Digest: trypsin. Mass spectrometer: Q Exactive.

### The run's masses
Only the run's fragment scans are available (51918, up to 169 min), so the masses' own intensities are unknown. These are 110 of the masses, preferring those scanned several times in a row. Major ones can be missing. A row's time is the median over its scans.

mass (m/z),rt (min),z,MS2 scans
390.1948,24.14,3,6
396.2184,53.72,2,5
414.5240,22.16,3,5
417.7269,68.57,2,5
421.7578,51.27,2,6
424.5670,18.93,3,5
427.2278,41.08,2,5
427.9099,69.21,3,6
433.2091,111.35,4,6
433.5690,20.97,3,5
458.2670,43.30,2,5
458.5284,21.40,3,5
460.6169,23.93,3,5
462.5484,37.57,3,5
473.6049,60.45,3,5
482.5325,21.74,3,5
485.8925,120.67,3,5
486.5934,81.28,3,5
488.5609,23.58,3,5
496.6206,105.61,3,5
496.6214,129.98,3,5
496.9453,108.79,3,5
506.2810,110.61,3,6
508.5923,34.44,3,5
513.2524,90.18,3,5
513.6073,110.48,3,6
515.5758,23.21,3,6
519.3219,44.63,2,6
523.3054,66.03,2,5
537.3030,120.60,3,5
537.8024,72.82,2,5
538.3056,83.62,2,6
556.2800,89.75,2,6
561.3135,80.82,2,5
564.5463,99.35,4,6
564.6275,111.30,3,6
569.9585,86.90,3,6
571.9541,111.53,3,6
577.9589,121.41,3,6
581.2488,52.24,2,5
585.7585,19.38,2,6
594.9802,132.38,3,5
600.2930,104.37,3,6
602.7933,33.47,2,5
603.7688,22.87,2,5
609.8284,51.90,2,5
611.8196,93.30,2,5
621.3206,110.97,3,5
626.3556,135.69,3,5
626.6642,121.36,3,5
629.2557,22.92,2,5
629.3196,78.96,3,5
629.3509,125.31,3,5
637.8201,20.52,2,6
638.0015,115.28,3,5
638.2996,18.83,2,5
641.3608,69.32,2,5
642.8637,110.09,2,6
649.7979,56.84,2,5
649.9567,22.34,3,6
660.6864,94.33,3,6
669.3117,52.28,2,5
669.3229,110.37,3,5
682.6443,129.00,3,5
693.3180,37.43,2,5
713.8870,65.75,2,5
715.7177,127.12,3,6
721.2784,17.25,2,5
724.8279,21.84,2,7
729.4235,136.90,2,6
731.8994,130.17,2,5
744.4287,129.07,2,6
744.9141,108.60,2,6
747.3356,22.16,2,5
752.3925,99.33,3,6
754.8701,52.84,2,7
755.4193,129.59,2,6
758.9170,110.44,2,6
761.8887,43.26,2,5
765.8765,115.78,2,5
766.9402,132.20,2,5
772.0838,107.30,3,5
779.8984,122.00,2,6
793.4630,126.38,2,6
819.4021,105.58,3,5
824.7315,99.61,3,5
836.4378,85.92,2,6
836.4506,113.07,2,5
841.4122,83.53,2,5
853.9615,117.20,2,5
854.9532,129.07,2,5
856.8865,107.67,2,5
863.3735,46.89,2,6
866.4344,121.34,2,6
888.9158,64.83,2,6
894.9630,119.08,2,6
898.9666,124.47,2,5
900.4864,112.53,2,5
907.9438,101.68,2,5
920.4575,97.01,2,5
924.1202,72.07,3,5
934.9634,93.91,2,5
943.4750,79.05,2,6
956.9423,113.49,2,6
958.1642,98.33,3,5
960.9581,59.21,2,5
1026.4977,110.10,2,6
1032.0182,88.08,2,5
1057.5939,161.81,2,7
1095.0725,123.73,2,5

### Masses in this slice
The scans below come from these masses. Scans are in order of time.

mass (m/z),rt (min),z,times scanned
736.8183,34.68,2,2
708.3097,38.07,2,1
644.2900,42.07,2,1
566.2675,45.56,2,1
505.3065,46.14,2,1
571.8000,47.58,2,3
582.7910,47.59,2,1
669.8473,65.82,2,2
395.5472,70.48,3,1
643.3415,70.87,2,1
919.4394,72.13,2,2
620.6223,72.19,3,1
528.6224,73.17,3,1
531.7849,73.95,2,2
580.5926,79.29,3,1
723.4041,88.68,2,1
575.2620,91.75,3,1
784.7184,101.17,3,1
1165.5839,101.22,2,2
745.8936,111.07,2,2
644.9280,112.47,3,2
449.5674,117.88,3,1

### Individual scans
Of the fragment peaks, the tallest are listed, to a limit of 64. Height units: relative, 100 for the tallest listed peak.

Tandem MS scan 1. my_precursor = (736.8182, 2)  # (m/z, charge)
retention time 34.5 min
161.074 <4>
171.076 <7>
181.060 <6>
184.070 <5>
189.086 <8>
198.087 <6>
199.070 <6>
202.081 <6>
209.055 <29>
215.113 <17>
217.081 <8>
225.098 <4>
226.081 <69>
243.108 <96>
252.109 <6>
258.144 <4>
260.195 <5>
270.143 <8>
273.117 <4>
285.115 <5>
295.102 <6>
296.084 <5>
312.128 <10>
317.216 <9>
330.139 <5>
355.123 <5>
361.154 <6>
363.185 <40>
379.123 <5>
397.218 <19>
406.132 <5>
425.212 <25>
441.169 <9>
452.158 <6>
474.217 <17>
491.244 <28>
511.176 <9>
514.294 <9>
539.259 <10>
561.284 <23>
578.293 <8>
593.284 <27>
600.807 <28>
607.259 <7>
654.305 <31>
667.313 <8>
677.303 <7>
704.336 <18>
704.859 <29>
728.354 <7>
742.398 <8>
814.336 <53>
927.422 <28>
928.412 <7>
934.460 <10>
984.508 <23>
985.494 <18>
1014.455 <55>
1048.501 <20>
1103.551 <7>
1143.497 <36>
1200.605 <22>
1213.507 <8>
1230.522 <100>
Fragment annotation:
mz,ion
363.185,y3
491.244,y4
654.305,y5
814.336,y6
927.422,y7
1014.455,y8
1143.497,y9
1230.522,y10
243.108,b2
330.139,b3
258.144,y2-H2O
474.217,y4-NH3
1213.507,y10-NH3
607.259,y10-NH3(2+)
225.098,b2-H2O
226.081,b2-NH3
312.128,b3-H2O
441.169,b4-H2O
215.113,a2
189.086,int SE-CO
199.070,int SE-H2O
217.081,int SE
361.154,int SLC[Carbamidomethyl]
452.158,int C[Carbamidomethyl]YQ
Proposed peptide: NQSESLC[Carbamidomethyl]YQSEK - very strong, 99%

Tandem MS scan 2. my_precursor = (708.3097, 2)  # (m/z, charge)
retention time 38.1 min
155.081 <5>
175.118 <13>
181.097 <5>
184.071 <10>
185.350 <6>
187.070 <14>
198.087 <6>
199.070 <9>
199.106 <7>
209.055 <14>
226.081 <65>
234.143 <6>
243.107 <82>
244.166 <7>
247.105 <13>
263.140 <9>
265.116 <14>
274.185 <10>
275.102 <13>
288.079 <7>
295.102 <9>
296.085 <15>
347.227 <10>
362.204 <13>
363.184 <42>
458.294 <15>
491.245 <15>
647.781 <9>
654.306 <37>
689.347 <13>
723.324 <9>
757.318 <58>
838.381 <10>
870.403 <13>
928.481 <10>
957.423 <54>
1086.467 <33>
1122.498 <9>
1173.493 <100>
Relative to scan 1, the neutral mass is about 57.02 Da lighter. Shared peaks include that scan's b2, y3, y4 and y5. Moved by the same mass: that scan's y6 to 757.318, y7 to 870.403, y8 to 957.423, y9 to 1086.467, y10 to 1173.493.
Fragment annotation:
mz,ion
363.184,y3
491.245,y4
654.306,y5
757.318,y6
870.403,y7
957.423,y8
1086.467,y9
1173.493,y10
243.107,b2
226.081,b2-NH3
Proposed peptide: NQSESLCYQSEK - very strong, 99%

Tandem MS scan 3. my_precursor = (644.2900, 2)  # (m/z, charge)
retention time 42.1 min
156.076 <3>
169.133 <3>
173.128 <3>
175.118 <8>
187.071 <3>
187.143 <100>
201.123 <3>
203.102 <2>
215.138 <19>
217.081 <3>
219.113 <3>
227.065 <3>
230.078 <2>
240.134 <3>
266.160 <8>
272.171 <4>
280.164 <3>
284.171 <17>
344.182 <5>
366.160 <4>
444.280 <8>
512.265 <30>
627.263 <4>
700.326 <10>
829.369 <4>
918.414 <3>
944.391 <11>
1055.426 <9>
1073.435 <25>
Fragment annotation:
mz,ion
284.171,y2
512.265,y4
700.326,y6
829.369,y7
944.391,y8
1073.435,y9
215.138,b2
344.182,b3
266.160,y2-H2O
1055.426,y9-H2O
627.263,b6-H2O
187.143,a2
187.071,int EG
366.160,int PMH
Proposed peptide: TIEDEGMPMHK - very strong, 99%

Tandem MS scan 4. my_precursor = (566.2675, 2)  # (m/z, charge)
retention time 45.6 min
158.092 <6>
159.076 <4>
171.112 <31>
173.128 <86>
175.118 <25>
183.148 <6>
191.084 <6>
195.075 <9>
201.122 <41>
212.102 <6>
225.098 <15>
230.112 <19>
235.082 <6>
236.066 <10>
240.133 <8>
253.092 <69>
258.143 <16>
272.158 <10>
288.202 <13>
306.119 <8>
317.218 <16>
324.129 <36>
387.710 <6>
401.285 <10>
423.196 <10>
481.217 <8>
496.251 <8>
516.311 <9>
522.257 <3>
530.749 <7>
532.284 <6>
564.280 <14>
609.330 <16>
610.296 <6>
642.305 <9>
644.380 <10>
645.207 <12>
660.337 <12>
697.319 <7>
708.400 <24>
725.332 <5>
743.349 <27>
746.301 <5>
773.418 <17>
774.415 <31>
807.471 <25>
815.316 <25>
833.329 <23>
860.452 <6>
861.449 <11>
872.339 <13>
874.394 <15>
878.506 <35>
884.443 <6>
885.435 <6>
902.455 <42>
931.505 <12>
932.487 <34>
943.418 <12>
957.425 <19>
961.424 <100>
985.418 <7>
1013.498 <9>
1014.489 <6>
Fragment annotation:
mz,ion
317.218,y3
642.305,y6
743.349,y7
874.394,y8
961.424,y9
481.217,y9(2+)
530.749,y10(2+)
171.112,b2
258.143,b3
815.316,b8
872.339,b9
985.418,b10
725.332,y7-H2O
943.418,y9-H2O
240.133,b3-H2O
957.425,a10
Proposed peptide: AVSMTSTDGLK + a sodium ion in place of a proton (+21.982 Da) (site open) - strong, 90%

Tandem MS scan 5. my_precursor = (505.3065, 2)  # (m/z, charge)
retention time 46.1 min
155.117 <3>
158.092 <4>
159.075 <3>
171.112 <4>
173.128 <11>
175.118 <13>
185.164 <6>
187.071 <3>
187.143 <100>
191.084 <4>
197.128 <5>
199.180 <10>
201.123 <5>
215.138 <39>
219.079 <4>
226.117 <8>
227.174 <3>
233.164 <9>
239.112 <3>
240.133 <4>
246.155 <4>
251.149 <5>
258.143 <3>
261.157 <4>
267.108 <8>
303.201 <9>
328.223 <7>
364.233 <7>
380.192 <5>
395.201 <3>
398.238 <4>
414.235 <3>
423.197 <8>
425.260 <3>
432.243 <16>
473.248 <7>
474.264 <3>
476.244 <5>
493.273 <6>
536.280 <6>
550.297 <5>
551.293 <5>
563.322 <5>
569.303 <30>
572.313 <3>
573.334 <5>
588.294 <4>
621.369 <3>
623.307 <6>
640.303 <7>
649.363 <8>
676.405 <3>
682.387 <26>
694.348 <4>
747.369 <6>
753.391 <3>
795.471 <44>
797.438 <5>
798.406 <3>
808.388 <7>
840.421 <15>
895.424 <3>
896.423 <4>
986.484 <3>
Fragment annotation:
mz,ion
303.201,y3
432.243,y4
569.303,y5
682.387,y6
795.471,y7
398.238,y7(2+)
215.138,b2
328.223,b3
414.235,y4-H2O
551.293,y5-H2O
197.128,b2-H2O
187.143,a2
159.075,int EG-CO
187.071,int EG
199.180,int LL-CO
227.174,int LL
239.112,int HE-CO
251.149,int IH
267.108,int HE
364.233,int LIH
380.192,int IHE
423.197,int HEGV
493.273,int LIHE
Proposed peptide: TLLIHEGVK - very strong, 99%

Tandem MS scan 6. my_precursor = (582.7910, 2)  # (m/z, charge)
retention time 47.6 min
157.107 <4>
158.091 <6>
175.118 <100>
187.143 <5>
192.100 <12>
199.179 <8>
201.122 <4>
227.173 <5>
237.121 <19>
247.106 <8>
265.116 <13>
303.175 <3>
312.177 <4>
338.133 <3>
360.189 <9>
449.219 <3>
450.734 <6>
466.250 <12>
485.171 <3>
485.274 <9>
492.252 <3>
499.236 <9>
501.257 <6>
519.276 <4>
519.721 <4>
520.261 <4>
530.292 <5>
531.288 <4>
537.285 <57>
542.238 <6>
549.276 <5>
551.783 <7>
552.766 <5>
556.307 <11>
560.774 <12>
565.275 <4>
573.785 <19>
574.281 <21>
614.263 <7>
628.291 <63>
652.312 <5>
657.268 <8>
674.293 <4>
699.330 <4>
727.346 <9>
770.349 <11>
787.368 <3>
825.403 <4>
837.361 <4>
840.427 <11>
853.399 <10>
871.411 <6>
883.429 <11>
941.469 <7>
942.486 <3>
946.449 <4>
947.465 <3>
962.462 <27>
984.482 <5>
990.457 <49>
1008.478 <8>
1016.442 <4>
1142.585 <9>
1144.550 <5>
Fragment annotation:
mz,ion
175.118,y1
312.177,y2
466.250,y4
537.285,y5
674.293,y6
450.734,y8(2+)
501.257,y9(2+)
265.116,b2
628.291,b5
699.330,b6
853.399,b8
990.457,b9
157.107,y1-H2O
158.091,y1-NH3
449.219,y4-NH3
520.261,y5-NH3
657.268,y6-NH3
770.349,y7-NH3
883.429,y8-NH3
984.482,y9-NH3
492.252,y9-H2O(2+)
247.106,b2-H2O
360.189,b3-H2O
237.121,a2
825.403,a8
962.462,a9
573.785,prec-H2O(2+)
574.281,prec-NH3(2+)
199.179,int II-CO
227.173,int II
Proposed peptide: YTIIDAPGHR and a sodium ion in place of a proton (+21.982 Da), position not fixed by the fragments - strong, 90%

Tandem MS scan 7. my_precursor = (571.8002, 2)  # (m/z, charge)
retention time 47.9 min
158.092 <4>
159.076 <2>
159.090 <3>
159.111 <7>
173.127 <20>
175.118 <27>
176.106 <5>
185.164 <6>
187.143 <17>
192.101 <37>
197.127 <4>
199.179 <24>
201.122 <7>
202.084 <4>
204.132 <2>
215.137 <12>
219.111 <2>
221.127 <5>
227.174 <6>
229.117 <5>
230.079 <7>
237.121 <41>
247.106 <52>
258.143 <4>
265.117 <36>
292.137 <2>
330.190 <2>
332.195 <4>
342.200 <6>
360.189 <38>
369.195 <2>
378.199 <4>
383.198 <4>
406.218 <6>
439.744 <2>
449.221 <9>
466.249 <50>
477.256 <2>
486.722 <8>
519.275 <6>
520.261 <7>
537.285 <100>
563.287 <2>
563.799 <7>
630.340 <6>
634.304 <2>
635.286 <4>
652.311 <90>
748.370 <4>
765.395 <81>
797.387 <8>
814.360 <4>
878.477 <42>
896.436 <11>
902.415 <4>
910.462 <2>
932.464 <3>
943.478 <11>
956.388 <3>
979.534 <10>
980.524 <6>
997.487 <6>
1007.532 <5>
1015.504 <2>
Relative to scan 6, this peptide measures about 21.98 Da lighter. Shared peaks include that scan's b2, y1, y4 and y5. Moved by the same mass, divided by the ion's charge: that scan's y6 to 652.311, y8(2+) to 439.744.
Fragment annotation:
mz,ion
175.118,y1
369.195,y3
466.249,y4
537.285,y5
652.311,y6
765.395,y7
383.198,y7(2+)
878.477,y8
439.744,y8(2+)
979.534,y9
265.117,b2
378.199,b3
158.092,y1-NH3
449.221,y4-NH3
520.261,y5-NH3
634.304,y6-H2O
635.286,y6-NH3
748.370,y7-NH3
247.106,b2-H2O
360.189,b3-H2O
237.121,a2
563.287,prec-NH3(2+)
187.143,int TI-CO
197.127,int TI-H2O
199.179,int II-CO
201.122,int ID-CO
215.137,int TI
227.174,int II
229.117,int ID
292.137,int PGH
342.200,int IID
Proposed peptide: YTIIDAPGHR - very strong, 99%

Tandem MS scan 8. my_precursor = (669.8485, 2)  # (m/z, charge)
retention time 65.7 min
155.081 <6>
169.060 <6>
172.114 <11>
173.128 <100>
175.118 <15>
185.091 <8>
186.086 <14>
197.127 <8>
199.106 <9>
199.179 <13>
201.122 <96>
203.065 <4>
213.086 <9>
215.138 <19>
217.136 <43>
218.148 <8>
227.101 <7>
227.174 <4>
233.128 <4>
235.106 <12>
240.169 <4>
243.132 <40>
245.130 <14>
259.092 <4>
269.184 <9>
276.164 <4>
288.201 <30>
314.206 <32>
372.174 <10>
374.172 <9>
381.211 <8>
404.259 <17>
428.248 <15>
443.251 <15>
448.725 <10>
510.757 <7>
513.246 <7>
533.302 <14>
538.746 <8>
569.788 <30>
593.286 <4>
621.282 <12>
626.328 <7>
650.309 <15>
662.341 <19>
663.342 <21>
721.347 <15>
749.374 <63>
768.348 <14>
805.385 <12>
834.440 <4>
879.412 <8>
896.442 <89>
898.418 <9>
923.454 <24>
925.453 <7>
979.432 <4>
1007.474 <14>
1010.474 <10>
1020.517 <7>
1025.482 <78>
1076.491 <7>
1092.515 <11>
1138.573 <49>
Fragment annotation:
mz,ion
404.259,y3
533.302,y4
662.341,y5
749.374,y6
896.442,y7
448.725,y7(2+)
1025.482,y8
513.246,y8(2+)
1138.573,y9
569.788,y9(2+)
626.328,y10(2+)
201.122,b2
314.206,b3
443.251,b4
879.412,y7-NH3
1007.474,y8-H2O
173.128,a2
199.179,int LI-CO
215.138,int IE-CO
227.174,int LI
235.106,int FS
243.132,int IE
259.092,int EE
Proposed peptide: SLIEFSEETRK - very strong, 99%

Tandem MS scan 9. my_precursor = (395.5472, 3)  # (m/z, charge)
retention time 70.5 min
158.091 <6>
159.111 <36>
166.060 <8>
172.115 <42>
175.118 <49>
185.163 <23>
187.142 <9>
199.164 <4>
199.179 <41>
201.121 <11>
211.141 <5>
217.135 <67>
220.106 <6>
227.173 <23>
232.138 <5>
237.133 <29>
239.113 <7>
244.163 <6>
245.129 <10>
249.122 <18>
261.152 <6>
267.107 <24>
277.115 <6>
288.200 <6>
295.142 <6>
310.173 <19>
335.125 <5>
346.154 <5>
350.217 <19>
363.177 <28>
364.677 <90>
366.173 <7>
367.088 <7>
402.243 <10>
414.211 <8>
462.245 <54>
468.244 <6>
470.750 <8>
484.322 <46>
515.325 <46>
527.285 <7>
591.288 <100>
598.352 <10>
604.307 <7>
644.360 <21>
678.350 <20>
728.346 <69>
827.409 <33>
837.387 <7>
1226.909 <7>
Fragment annotation:
mz,ion
175.118,y1
232.138,y2
363.177,y3
462.245,y4
591.288,y5
728.346,y6
364.677,y6(2+)
827.409,y7
414.211,y7(2+)
470.750,y8(2+)
527.285,y9(2+)
245.129,b2
158.091,y1-NH3
346.154,y3-NH3
468.244,b8-H2O(2+)
217.135,a2
199.179,int LI-CO
227.173,int LI
237.133,int VH
239.113,int HE-CO
267.107,int HE
350.217,int IVH
366.173,int VHE
Proposed peptide: MLIVHEVMGR - very strong, 99%

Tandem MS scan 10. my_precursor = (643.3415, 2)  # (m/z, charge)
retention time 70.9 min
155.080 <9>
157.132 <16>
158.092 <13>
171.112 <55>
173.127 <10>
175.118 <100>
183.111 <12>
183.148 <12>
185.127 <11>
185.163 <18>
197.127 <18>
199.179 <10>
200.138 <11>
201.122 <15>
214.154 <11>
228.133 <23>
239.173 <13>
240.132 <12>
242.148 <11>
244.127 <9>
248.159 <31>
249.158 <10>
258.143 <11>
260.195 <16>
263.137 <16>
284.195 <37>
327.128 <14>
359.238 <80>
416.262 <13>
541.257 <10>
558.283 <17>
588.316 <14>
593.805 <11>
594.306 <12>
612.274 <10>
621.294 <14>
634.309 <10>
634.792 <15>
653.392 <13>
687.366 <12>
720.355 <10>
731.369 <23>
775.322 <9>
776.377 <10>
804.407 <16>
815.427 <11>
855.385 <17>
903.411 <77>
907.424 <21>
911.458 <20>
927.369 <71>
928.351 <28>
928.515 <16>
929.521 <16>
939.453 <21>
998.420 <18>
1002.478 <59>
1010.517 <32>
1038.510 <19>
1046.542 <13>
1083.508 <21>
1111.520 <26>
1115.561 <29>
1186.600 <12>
Fragment annotation:
mz,ion
248.159,y2
903.411,y9
1002.478,y10
1115.561,y11
558.283,y11(2+)
1186.600,y12
593.805,y12(2+)
171.112,b2
284.195,b3
939.453,b10
1038.510,b11
911.458,a10
1010.517,a11
594.306,y12(2+) 13C
Proposed peptide: VALVGDAAGYVTK plus a sodium ion in place of a proton (+21.982 Da), site not determined - strong, 90%

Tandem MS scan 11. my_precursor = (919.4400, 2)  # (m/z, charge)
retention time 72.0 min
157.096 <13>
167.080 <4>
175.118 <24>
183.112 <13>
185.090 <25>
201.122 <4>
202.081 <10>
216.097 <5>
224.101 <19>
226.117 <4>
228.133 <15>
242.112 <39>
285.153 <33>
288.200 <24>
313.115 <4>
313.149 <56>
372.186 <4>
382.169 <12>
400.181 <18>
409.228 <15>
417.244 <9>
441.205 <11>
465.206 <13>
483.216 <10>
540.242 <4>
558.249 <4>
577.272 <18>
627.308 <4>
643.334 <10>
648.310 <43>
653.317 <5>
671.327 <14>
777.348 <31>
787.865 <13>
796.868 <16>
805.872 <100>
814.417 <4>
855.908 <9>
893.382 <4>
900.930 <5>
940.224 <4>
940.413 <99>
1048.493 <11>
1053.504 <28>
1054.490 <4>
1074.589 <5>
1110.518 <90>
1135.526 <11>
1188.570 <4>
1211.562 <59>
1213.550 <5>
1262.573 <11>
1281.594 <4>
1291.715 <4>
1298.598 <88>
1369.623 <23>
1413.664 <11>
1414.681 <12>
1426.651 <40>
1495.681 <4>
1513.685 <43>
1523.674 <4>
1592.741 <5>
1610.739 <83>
Fragment annotation:
mz,ion
175.118,y1
288.200,y2
417.244,y3
577.272,y4
648.310,y5
777.348,y6
940.413,y7
1053.504,y8
1110.518,y9
1211.562,y10
1298.598,y11
1369.623,y12
1426.651,y13
1513.685,y14
1610.739,y15
805.872,y15(2+)
228.133,b3
627.308,b8
1495.681,y14-H2O
1592.741,y15-H2O
796.868,y15-H2O(2+)
157.096,int PS-CO
167.080,int PS-H2O
185.090,int PS
216.097,int SGA
224.101,int PSG-H2O
242.112,int PSG
313.149,int PSGA
400.181,int PSGAS
Proposed peptide: GAVPSGASTGIYEAC[Carbamidomethyl]ELR - very strong, 99%

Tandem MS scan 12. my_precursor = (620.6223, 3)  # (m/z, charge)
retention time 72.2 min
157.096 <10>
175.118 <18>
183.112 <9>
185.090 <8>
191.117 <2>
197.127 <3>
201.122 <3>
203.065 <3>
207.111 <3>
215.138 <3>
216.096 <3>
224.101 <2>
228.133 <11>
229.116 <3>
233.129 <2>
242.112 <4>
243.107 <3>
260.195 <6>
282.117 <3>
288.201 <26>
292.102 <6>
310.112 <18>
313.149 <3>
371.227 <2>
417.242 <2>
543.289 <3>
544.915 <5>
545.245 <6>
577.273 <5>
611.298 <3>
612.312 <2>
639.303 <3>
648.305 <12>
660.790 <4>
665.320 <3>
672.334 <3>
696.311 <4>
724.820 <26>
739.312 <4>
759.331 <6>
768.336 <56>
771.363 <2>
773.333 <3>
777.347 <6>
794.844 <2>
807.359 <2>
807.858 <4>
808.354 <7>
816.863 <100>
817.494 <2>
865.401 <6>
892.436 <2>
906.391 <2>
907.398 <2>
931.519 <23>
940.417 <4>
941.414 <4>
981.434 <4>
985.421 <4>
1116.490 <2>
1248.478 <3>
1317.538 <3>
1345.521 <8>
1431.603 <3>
Fragment annotation: no ion series assigned
Proposed peptide: unknown

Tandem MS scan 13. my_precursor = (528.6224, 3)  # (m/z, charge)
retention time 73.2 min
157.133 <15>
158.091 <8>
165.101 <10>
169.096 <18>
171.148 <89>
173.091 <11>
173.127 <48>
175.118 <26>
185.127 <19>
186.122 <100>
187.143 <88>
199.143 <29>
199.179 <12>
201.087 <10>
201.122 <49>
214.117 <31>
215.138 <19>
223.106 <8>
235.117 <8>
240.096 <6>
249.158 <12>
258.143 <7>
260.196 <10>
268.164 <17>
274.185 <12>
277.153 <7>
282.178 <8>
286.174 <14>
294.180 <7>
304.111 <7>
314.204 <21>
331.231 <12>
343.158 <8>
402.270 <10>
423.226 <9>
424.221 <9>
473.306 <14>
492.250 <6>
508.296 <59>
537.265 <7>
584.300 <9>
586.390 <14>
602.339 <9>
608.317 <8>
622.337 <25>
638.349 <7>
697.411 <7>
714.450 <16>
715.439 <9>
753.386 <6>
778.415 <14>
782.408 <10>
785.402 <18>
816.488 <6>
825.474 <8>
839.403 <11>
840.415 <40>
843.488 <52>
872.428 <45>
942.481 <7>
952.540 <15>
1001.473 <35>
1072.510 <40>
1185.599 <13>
Fragment annotation:
mz,ion
175.118,y1
274.185,y2
508.296,y4
622.337,y5
785.402,y6
872.428,y7
1001.473,y8
1072.510,y9
1185.599,y10
199.143,b2
286.174,b3
158.091,y1-NH3
584.300,y10-H2O(2+)
268.164,b3-H2O
171.148,a2
314.204,int SLL
Proposed peptide: VVSLLAESYNPHVR - very strong, 99%

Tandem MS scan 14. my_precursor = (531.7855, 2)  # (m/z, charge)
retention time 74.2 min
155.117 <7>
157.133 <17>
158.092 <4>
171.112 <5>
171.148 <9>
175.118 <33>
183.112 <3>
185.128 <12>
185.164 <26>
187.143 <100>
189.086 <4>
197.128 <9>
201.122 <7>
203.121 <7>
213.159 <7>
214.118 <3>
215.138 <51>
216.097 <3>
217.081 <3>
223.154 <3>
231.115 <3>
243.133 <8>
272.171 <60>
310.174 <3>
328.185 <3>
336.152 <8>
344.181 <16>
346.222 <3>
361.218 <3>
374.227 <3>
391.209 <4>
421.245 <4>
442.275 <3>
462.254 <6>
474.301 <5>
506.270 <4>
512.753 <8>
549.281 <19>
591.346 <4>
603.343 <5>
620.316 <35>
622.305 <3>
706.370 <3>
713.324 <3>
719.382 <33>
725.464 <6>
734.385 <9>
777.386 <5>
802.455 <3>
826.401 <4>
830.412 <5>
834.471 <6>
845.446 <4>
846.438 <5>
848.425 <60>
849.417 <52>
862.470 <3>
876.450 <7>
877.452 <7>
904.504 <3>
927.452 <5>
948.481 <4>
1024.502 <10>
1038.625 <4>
Fragment annotation:
mz,ion
175.118,y1
391.209,y3
549.281,y5
620.316,y6
719.382,y7
848.425,y8
215.138,b2
344.181,b3
158.092,y1-NH3
830.412,y8-H2O
197.128,b2-H2O
187.143,a2
157.133,int AL-CO
171.112,int VA
185.128,int AL
243.133,int LE
Proposed peptide: TLEVASALCR - very strong, 99%

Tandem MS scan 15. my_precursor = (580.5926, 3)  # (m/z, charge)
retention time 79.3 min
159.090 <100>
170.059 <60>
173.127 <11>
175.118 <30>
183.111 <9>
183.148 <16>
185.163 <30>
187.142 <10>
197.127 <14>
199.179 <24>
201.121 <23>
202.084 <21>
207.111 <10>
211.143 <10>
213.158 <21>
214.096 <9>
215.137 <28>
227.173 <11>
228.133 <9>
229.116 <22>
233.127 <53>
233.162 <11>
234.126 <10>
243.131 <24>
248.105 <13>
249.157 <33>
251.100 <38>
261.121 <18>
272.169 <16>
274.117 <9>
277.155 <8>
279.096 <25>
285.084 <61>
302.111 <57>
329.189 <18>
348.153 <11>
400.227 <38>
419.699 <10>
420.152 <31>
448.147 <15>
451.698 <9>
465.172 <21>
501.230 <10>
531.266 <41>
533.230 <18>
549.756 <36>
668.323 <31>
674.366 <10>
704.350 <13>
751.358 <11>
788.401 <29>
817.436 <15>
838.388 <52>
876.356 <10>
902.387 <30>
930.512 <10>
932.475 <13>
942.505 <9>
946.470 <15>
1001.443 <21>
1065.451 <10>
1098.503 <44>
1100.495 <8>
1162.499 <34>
Fragment annotation:
mz,ion
175.118,y1
272.169,y2
329.189,y3
400.227,y4
531.266,y5
668.323,y6
902.387,y8
451.698,y8(2+)
1065.451,y9
533.230,y9(2+)
1162.499,y10
302.111,b2
465.172,b3
751.358,y7-CH4SO
838.388,y8-CH4SO
419.699,y8-CH4SO(2+)
501.230,y9-CH4SO(2+)
1098.503,y10-CH4SO
274.117,a2
348.153,int PYS
159.090,immonium W
Proposed peptide: WDYLPYSM[Oxidation]HMAGPR - very strong, 99%

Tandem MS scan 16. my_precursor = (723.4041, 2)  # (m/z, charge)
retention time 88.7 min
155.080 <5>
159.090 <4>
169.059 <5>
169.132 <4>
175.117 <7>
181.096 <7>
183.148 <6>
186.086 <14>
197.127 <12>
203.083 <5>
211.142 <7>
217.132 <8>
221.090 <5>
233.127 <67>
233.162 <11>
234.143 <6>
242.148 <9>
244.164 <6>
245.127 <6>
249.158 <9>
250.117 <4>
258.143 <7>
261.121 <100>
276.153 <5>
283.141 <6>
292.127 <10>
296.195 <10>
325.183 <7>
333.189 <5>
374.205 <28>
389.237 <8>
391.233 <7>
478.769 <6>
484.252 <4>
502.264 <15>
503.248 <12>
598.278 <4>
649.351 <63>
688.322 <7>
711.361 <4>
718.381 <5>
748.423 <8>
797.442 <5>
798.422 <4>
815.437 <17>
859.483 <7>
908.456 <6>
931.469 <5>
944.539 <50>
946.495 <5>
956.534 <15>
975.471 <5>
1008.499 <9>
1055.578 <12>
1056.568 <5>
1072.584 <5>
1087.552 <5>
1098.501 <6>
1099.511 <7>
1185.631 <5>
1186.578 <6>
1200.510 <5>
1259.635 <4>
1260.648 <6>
Fragment annotation:
mz,ion
276.153,y2
389.237,y3
649.351,y5
748.423,y6
944.539,y8
261.121,b2
374.205,b3
502.264,b4
797.442,b7
258.143,y2-H2O
1055.578,y9-NH3
484.252,b4-H2O
233.127,a2
169.132,int PV-CO
197.127,int PV
242.148,int IQ
296.195,int PVV
325.183,int QPV
503.248,int PYIE
Proposed peptide: PYIQPVVPYIEK - very strong, 99%

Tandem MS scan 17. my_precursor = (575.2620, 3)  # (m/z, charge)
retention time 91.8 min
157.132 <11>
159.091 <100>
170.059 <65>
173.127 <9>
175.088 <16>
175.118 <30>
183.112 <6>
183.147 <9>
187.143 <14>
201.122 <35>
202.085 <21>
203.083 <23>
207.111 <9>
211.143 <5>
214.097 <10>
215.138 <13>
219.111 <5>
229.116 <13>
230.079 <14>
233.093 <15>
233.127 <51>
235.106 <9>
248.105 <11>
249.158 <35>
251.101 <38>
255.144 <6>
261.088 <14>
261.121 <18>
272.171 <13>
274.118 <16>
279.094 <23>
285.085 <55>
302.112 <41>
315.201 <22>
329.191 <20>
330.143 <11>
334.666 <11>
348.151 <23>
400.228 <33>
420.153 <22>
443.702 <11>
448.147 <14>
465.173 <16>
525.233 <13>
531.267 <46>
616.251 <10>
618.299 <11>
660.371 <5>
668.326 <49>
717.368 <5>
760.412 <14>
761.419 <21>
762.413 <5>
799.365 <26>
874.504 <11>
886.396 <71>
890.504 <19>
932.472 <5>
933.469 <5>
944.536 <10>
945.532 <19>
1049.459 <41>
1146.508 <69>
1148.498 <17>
Relative to scan 15, this peptide measures about 15.99 Da lighter. Shared peaks include scan 15's b2, b3, y1, y2, y3, y4, y5 and y6. Moved by the same mass, divided by the ion's charge: that scan's y8 to 886.396, y8(2+) to 443.702, y9 to 1049.459, y9(2+) to 525.233, y10 to 1146.508.
Fragment annotation:
mz,ion
175.118,y1
272.171,y2
329.191,y3
400.228,y4
531.267,y5
668.326,y6
334.666,y6(2+)
799.365,y7
886.396,y8
443.702,y8(2+)
1049.459,y9
525.233,y9(2+)
1146.508,y10
302.112,b2
465.173,b3
255.144,y2-NH3
274.118,a2
175.088,int MA-CO
183.147,int LP-CO
203.083,int MA
211.143,int LP
233.093,int YS-H2O
233.127,int PY-CO
251.101,int YS
261.121,int PY
279.094,int DY
330.143,int PYS-H2O
348.151,int PYS
616.251,int PYSMH
159.091,immonium W
Proposed peptide: WDYLPYSMHMAGPR - very strong, 99%

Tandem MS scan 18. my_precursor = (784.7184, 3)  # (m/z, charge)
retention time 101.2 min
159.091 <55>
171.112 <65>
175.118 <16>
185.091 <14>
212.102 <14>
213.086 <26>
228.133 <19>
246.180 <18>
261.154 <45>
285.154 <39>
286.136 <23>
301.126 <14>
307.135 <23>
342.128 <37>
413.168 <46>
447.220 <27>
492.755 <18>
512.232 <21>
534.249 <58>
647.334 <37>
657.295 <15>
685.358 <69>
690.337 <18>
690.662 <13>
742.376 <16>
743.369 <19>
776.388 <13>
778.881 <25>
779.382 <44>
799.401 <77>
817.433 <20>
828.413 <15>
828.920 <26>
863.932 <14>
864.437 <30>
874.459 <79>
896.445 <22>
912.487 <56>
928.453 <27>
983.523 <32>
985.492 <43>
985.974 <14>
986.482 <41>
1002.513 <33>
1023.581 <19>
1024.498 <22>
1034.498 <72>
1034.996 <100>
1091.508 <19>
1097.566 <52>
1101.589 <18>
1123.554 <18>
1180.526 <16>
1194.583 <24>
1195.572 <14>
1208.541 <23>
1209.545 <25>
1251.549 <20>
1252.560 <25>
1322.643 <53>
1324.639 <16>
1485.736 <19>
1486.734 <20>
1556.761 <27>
Fragment annotation: no ion series assigned
Proposed peptide: not identified

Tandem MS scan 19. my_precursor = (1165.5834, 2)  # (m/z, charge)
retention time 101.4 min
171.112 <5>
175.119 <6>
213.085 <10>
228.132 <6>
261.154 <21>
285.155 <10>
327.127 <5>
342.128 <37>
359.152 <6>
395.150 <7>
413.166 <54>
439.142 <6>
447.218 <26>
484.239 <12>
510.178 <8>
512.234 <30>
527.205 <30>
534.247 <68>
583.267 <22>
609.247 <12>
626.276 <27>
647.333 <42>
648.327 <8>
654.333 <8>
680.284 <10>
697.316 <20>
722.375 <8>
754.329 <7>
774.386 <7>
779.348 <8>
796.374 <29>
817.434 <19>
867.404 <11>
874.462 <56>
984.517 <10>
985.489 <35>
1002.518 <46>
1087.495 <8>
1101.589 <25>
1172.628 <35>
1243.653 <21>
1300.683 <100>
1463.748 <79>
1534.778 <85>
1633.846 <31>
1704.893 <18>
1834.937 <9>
Fragment annotation:
mz,ion
261.154,y3
447.218,y5
534.247,y6
647.333,y7
817.434,y9
874.462,y10
1002.518,y11
1101.589,y12
1172.628,y13
1243.653,y14
1300.683,y15
1463.748,y16
1534.778,y17
1633.846,y18
1704.893,y19
171.112,b2
285.155,b3
626.276,b6
697.316,b7
796.374,b8
867.404,b9
1087.495,b11
984.517,y11-H2O
985.489,y11-NH3
609.247,b6-NH3
680.284,b7-NH3
779.348,b8-NH3
213.085,int PD
228.132,int IN
327.127,int NPD
342.128,int PDE
413.166,int PDEA
512.234,int PDEAV
583.267,int PDEAVA
Proposed peptide: GINPDEAVAYGAAVQGGILSGEGGK - very strong, 99%

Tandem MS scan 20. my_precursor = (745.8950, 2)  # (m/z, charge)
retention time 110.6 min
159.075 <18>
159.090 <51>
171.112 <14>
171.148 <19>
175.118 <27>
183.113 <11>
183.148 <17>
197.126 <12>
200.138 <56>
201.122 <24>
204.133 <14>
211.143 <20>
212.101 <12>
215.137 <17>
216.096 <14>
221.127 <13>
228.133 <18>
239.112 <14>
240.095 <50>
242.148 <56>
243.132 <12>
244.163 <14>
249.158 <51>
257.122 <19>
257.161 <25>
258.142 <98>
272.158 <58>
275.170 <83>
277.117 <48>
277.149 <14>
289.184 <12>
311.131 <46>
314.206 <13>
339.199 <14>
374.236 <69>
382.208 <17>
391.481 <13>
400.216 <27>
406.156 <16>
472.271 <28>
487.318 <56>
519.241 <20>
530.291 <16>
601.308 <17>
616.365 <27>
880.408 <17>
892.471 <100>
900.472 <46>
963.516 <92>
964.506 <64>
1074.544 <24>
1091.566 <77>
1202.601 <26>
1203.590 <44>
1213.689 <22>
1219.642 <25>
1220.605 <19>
Fragment annotation:
mz,ion
275.170,y2
374.236,y3
487.318,y4
616.365,y5
892.471,y7
963.516,y8
1091.566,y9
159.075,b2
272.158,b3
400.216,b4
257.161,y2-H2O
258.142,y2-NH3
1074.544,y9-NH3
1202.601,y10-NH3
601.308,y10-H2O(2+)
382.208,b4-H2O
244.163,a3
171.112,int GI
200.138,int VQ-CO
215.137,int EL-CO
228.133,int VQ
242.148,int IQ
243.132,int EL
257.122,int QQ
277.117,int FE
406.156,int FEE
519.241,int FEEL
Proposed peptide: TGIQQAFEELVQK - very strong, 99%

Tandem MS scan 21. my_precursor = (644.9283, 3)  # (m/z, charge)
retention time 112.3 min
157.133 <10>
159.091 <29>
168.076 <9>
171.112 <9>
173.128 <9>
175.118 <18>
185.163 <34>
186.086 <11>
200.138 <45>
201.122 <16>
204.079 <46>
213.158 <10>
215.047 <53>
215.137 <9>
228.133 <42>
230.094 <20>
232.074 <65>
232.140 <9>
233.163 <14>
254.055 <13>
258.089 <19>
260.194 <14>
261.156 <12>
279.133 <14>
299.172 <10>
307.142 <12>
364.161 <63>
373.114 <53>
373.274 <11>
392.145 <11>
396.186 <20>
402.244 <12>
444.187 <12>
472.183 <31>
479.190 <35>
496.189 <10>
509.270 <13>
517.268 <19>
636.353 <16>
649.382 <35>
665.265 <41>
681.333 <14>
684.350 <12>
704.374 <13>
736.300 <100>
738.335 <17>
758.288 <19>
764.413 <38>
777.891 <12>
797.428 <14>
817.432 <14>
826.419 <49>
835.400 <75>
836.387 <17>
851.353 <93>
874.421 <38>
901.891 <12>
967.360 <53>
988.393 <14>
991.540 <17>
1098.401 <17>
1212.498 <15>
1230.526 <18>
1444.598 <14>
Fragment annotation:
mz,ion
307.142,y2
364.161,y3
479.190,y4
665.265,y5
736.300,y6
1230.526,y10
1444.598,y12
851.353,y14(2+)
232.074,b2
967.360,b8
1098.401,b9
1212.498,y10-H2O
204.079,a2
373.114,int PC[Carbamidomethyl]D
472.183,int PC[Carbamidomethyl]DV
159.091,immonium W
Proposed peptide: AC[Carbamidomethyl]PC[Carbamidomethyl]DVLEMVAWDGC[Carbamidomethyl]K, carrying a sodium ion in place of a proton (+21.982 Da) at an undetermined site - strong, 90%

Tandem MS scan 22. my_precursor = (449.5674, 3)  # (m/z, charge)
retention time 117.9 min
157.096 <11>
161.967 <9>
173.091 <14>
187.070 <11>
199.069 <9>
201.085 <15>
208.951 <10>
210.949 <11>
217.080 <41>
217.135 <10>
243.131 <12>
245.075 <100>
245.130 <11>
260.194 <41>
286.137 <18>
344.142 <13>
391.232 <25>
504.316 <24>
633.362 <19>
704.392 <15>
Fragment annotation:
mz,ion
260.194,y2
391.232,y3
504.316,y4
633.362,y5
704.392,y6
245.075,b2
344.142,b3
217.080,a2
157.096,int VG
173.091,int AE-CO
187.070,int GE
201.085,int AE
217.135,int IM-CO
243.131,int EI
245.130,int IM
286.137,int EVG
Proposed peptide: DEVGEIAEIMLK - very strong, 99%

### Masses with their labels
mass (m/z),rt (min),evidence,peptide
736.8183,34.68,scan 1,NQSESLC[Carbamidomethyl]YQSEK
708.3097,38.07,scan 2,NQSESLCYQSEK
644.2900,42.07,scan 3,TIEDEGMPMHK
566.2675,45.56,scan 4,AVSMTSTDGLK with a sodium ion in place of a proton (+21.982 Da); the site is not settled
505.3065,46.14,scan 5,TLLIHEGVK
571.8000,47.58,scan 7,YTIIDAPGHR
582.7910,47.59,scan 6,"YTIIDAPGHR and a sodium ion in place of a proton (+21.982 Da), position not fixed by the fragments"
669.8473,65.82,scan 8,SLIEFSEETRK
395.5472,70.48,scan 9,MLIVHEVMGR
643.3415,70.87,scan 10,VALVGDAAGYVTK with a sodium ion in place of a proton (+21.982 Da) (unlocalised)
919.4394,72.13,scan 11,GAVPSGASTGIYEAC[Carbamidomethyl]ELR
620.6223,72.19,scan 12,no label
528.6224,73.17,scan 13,VVSLLAESYNPHVR
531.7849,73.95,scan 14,TLEVASALCR
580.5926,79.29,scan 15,WDYLPYSM[Oxidation]HMAGPR
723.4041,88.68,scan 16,PYIQPVVPYIEK
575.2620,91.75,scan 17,WDYLPYSMHMAGPR
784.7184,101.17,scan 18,no label
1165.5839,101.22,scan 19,GINPDEAVAYGAAVQGGILSGEGGK
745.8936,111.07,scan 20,TGIQQAFEELVQK
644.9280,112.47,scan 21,AC[Carbamidomethyl]PC[Carbamidomethyl]DVLEMVAWDGC[Carbamidomethyl]K with a sodium ion in place of a proton (+21.982 Da) (unlocalised)
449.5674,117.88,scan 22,DEVGEIAEIMLK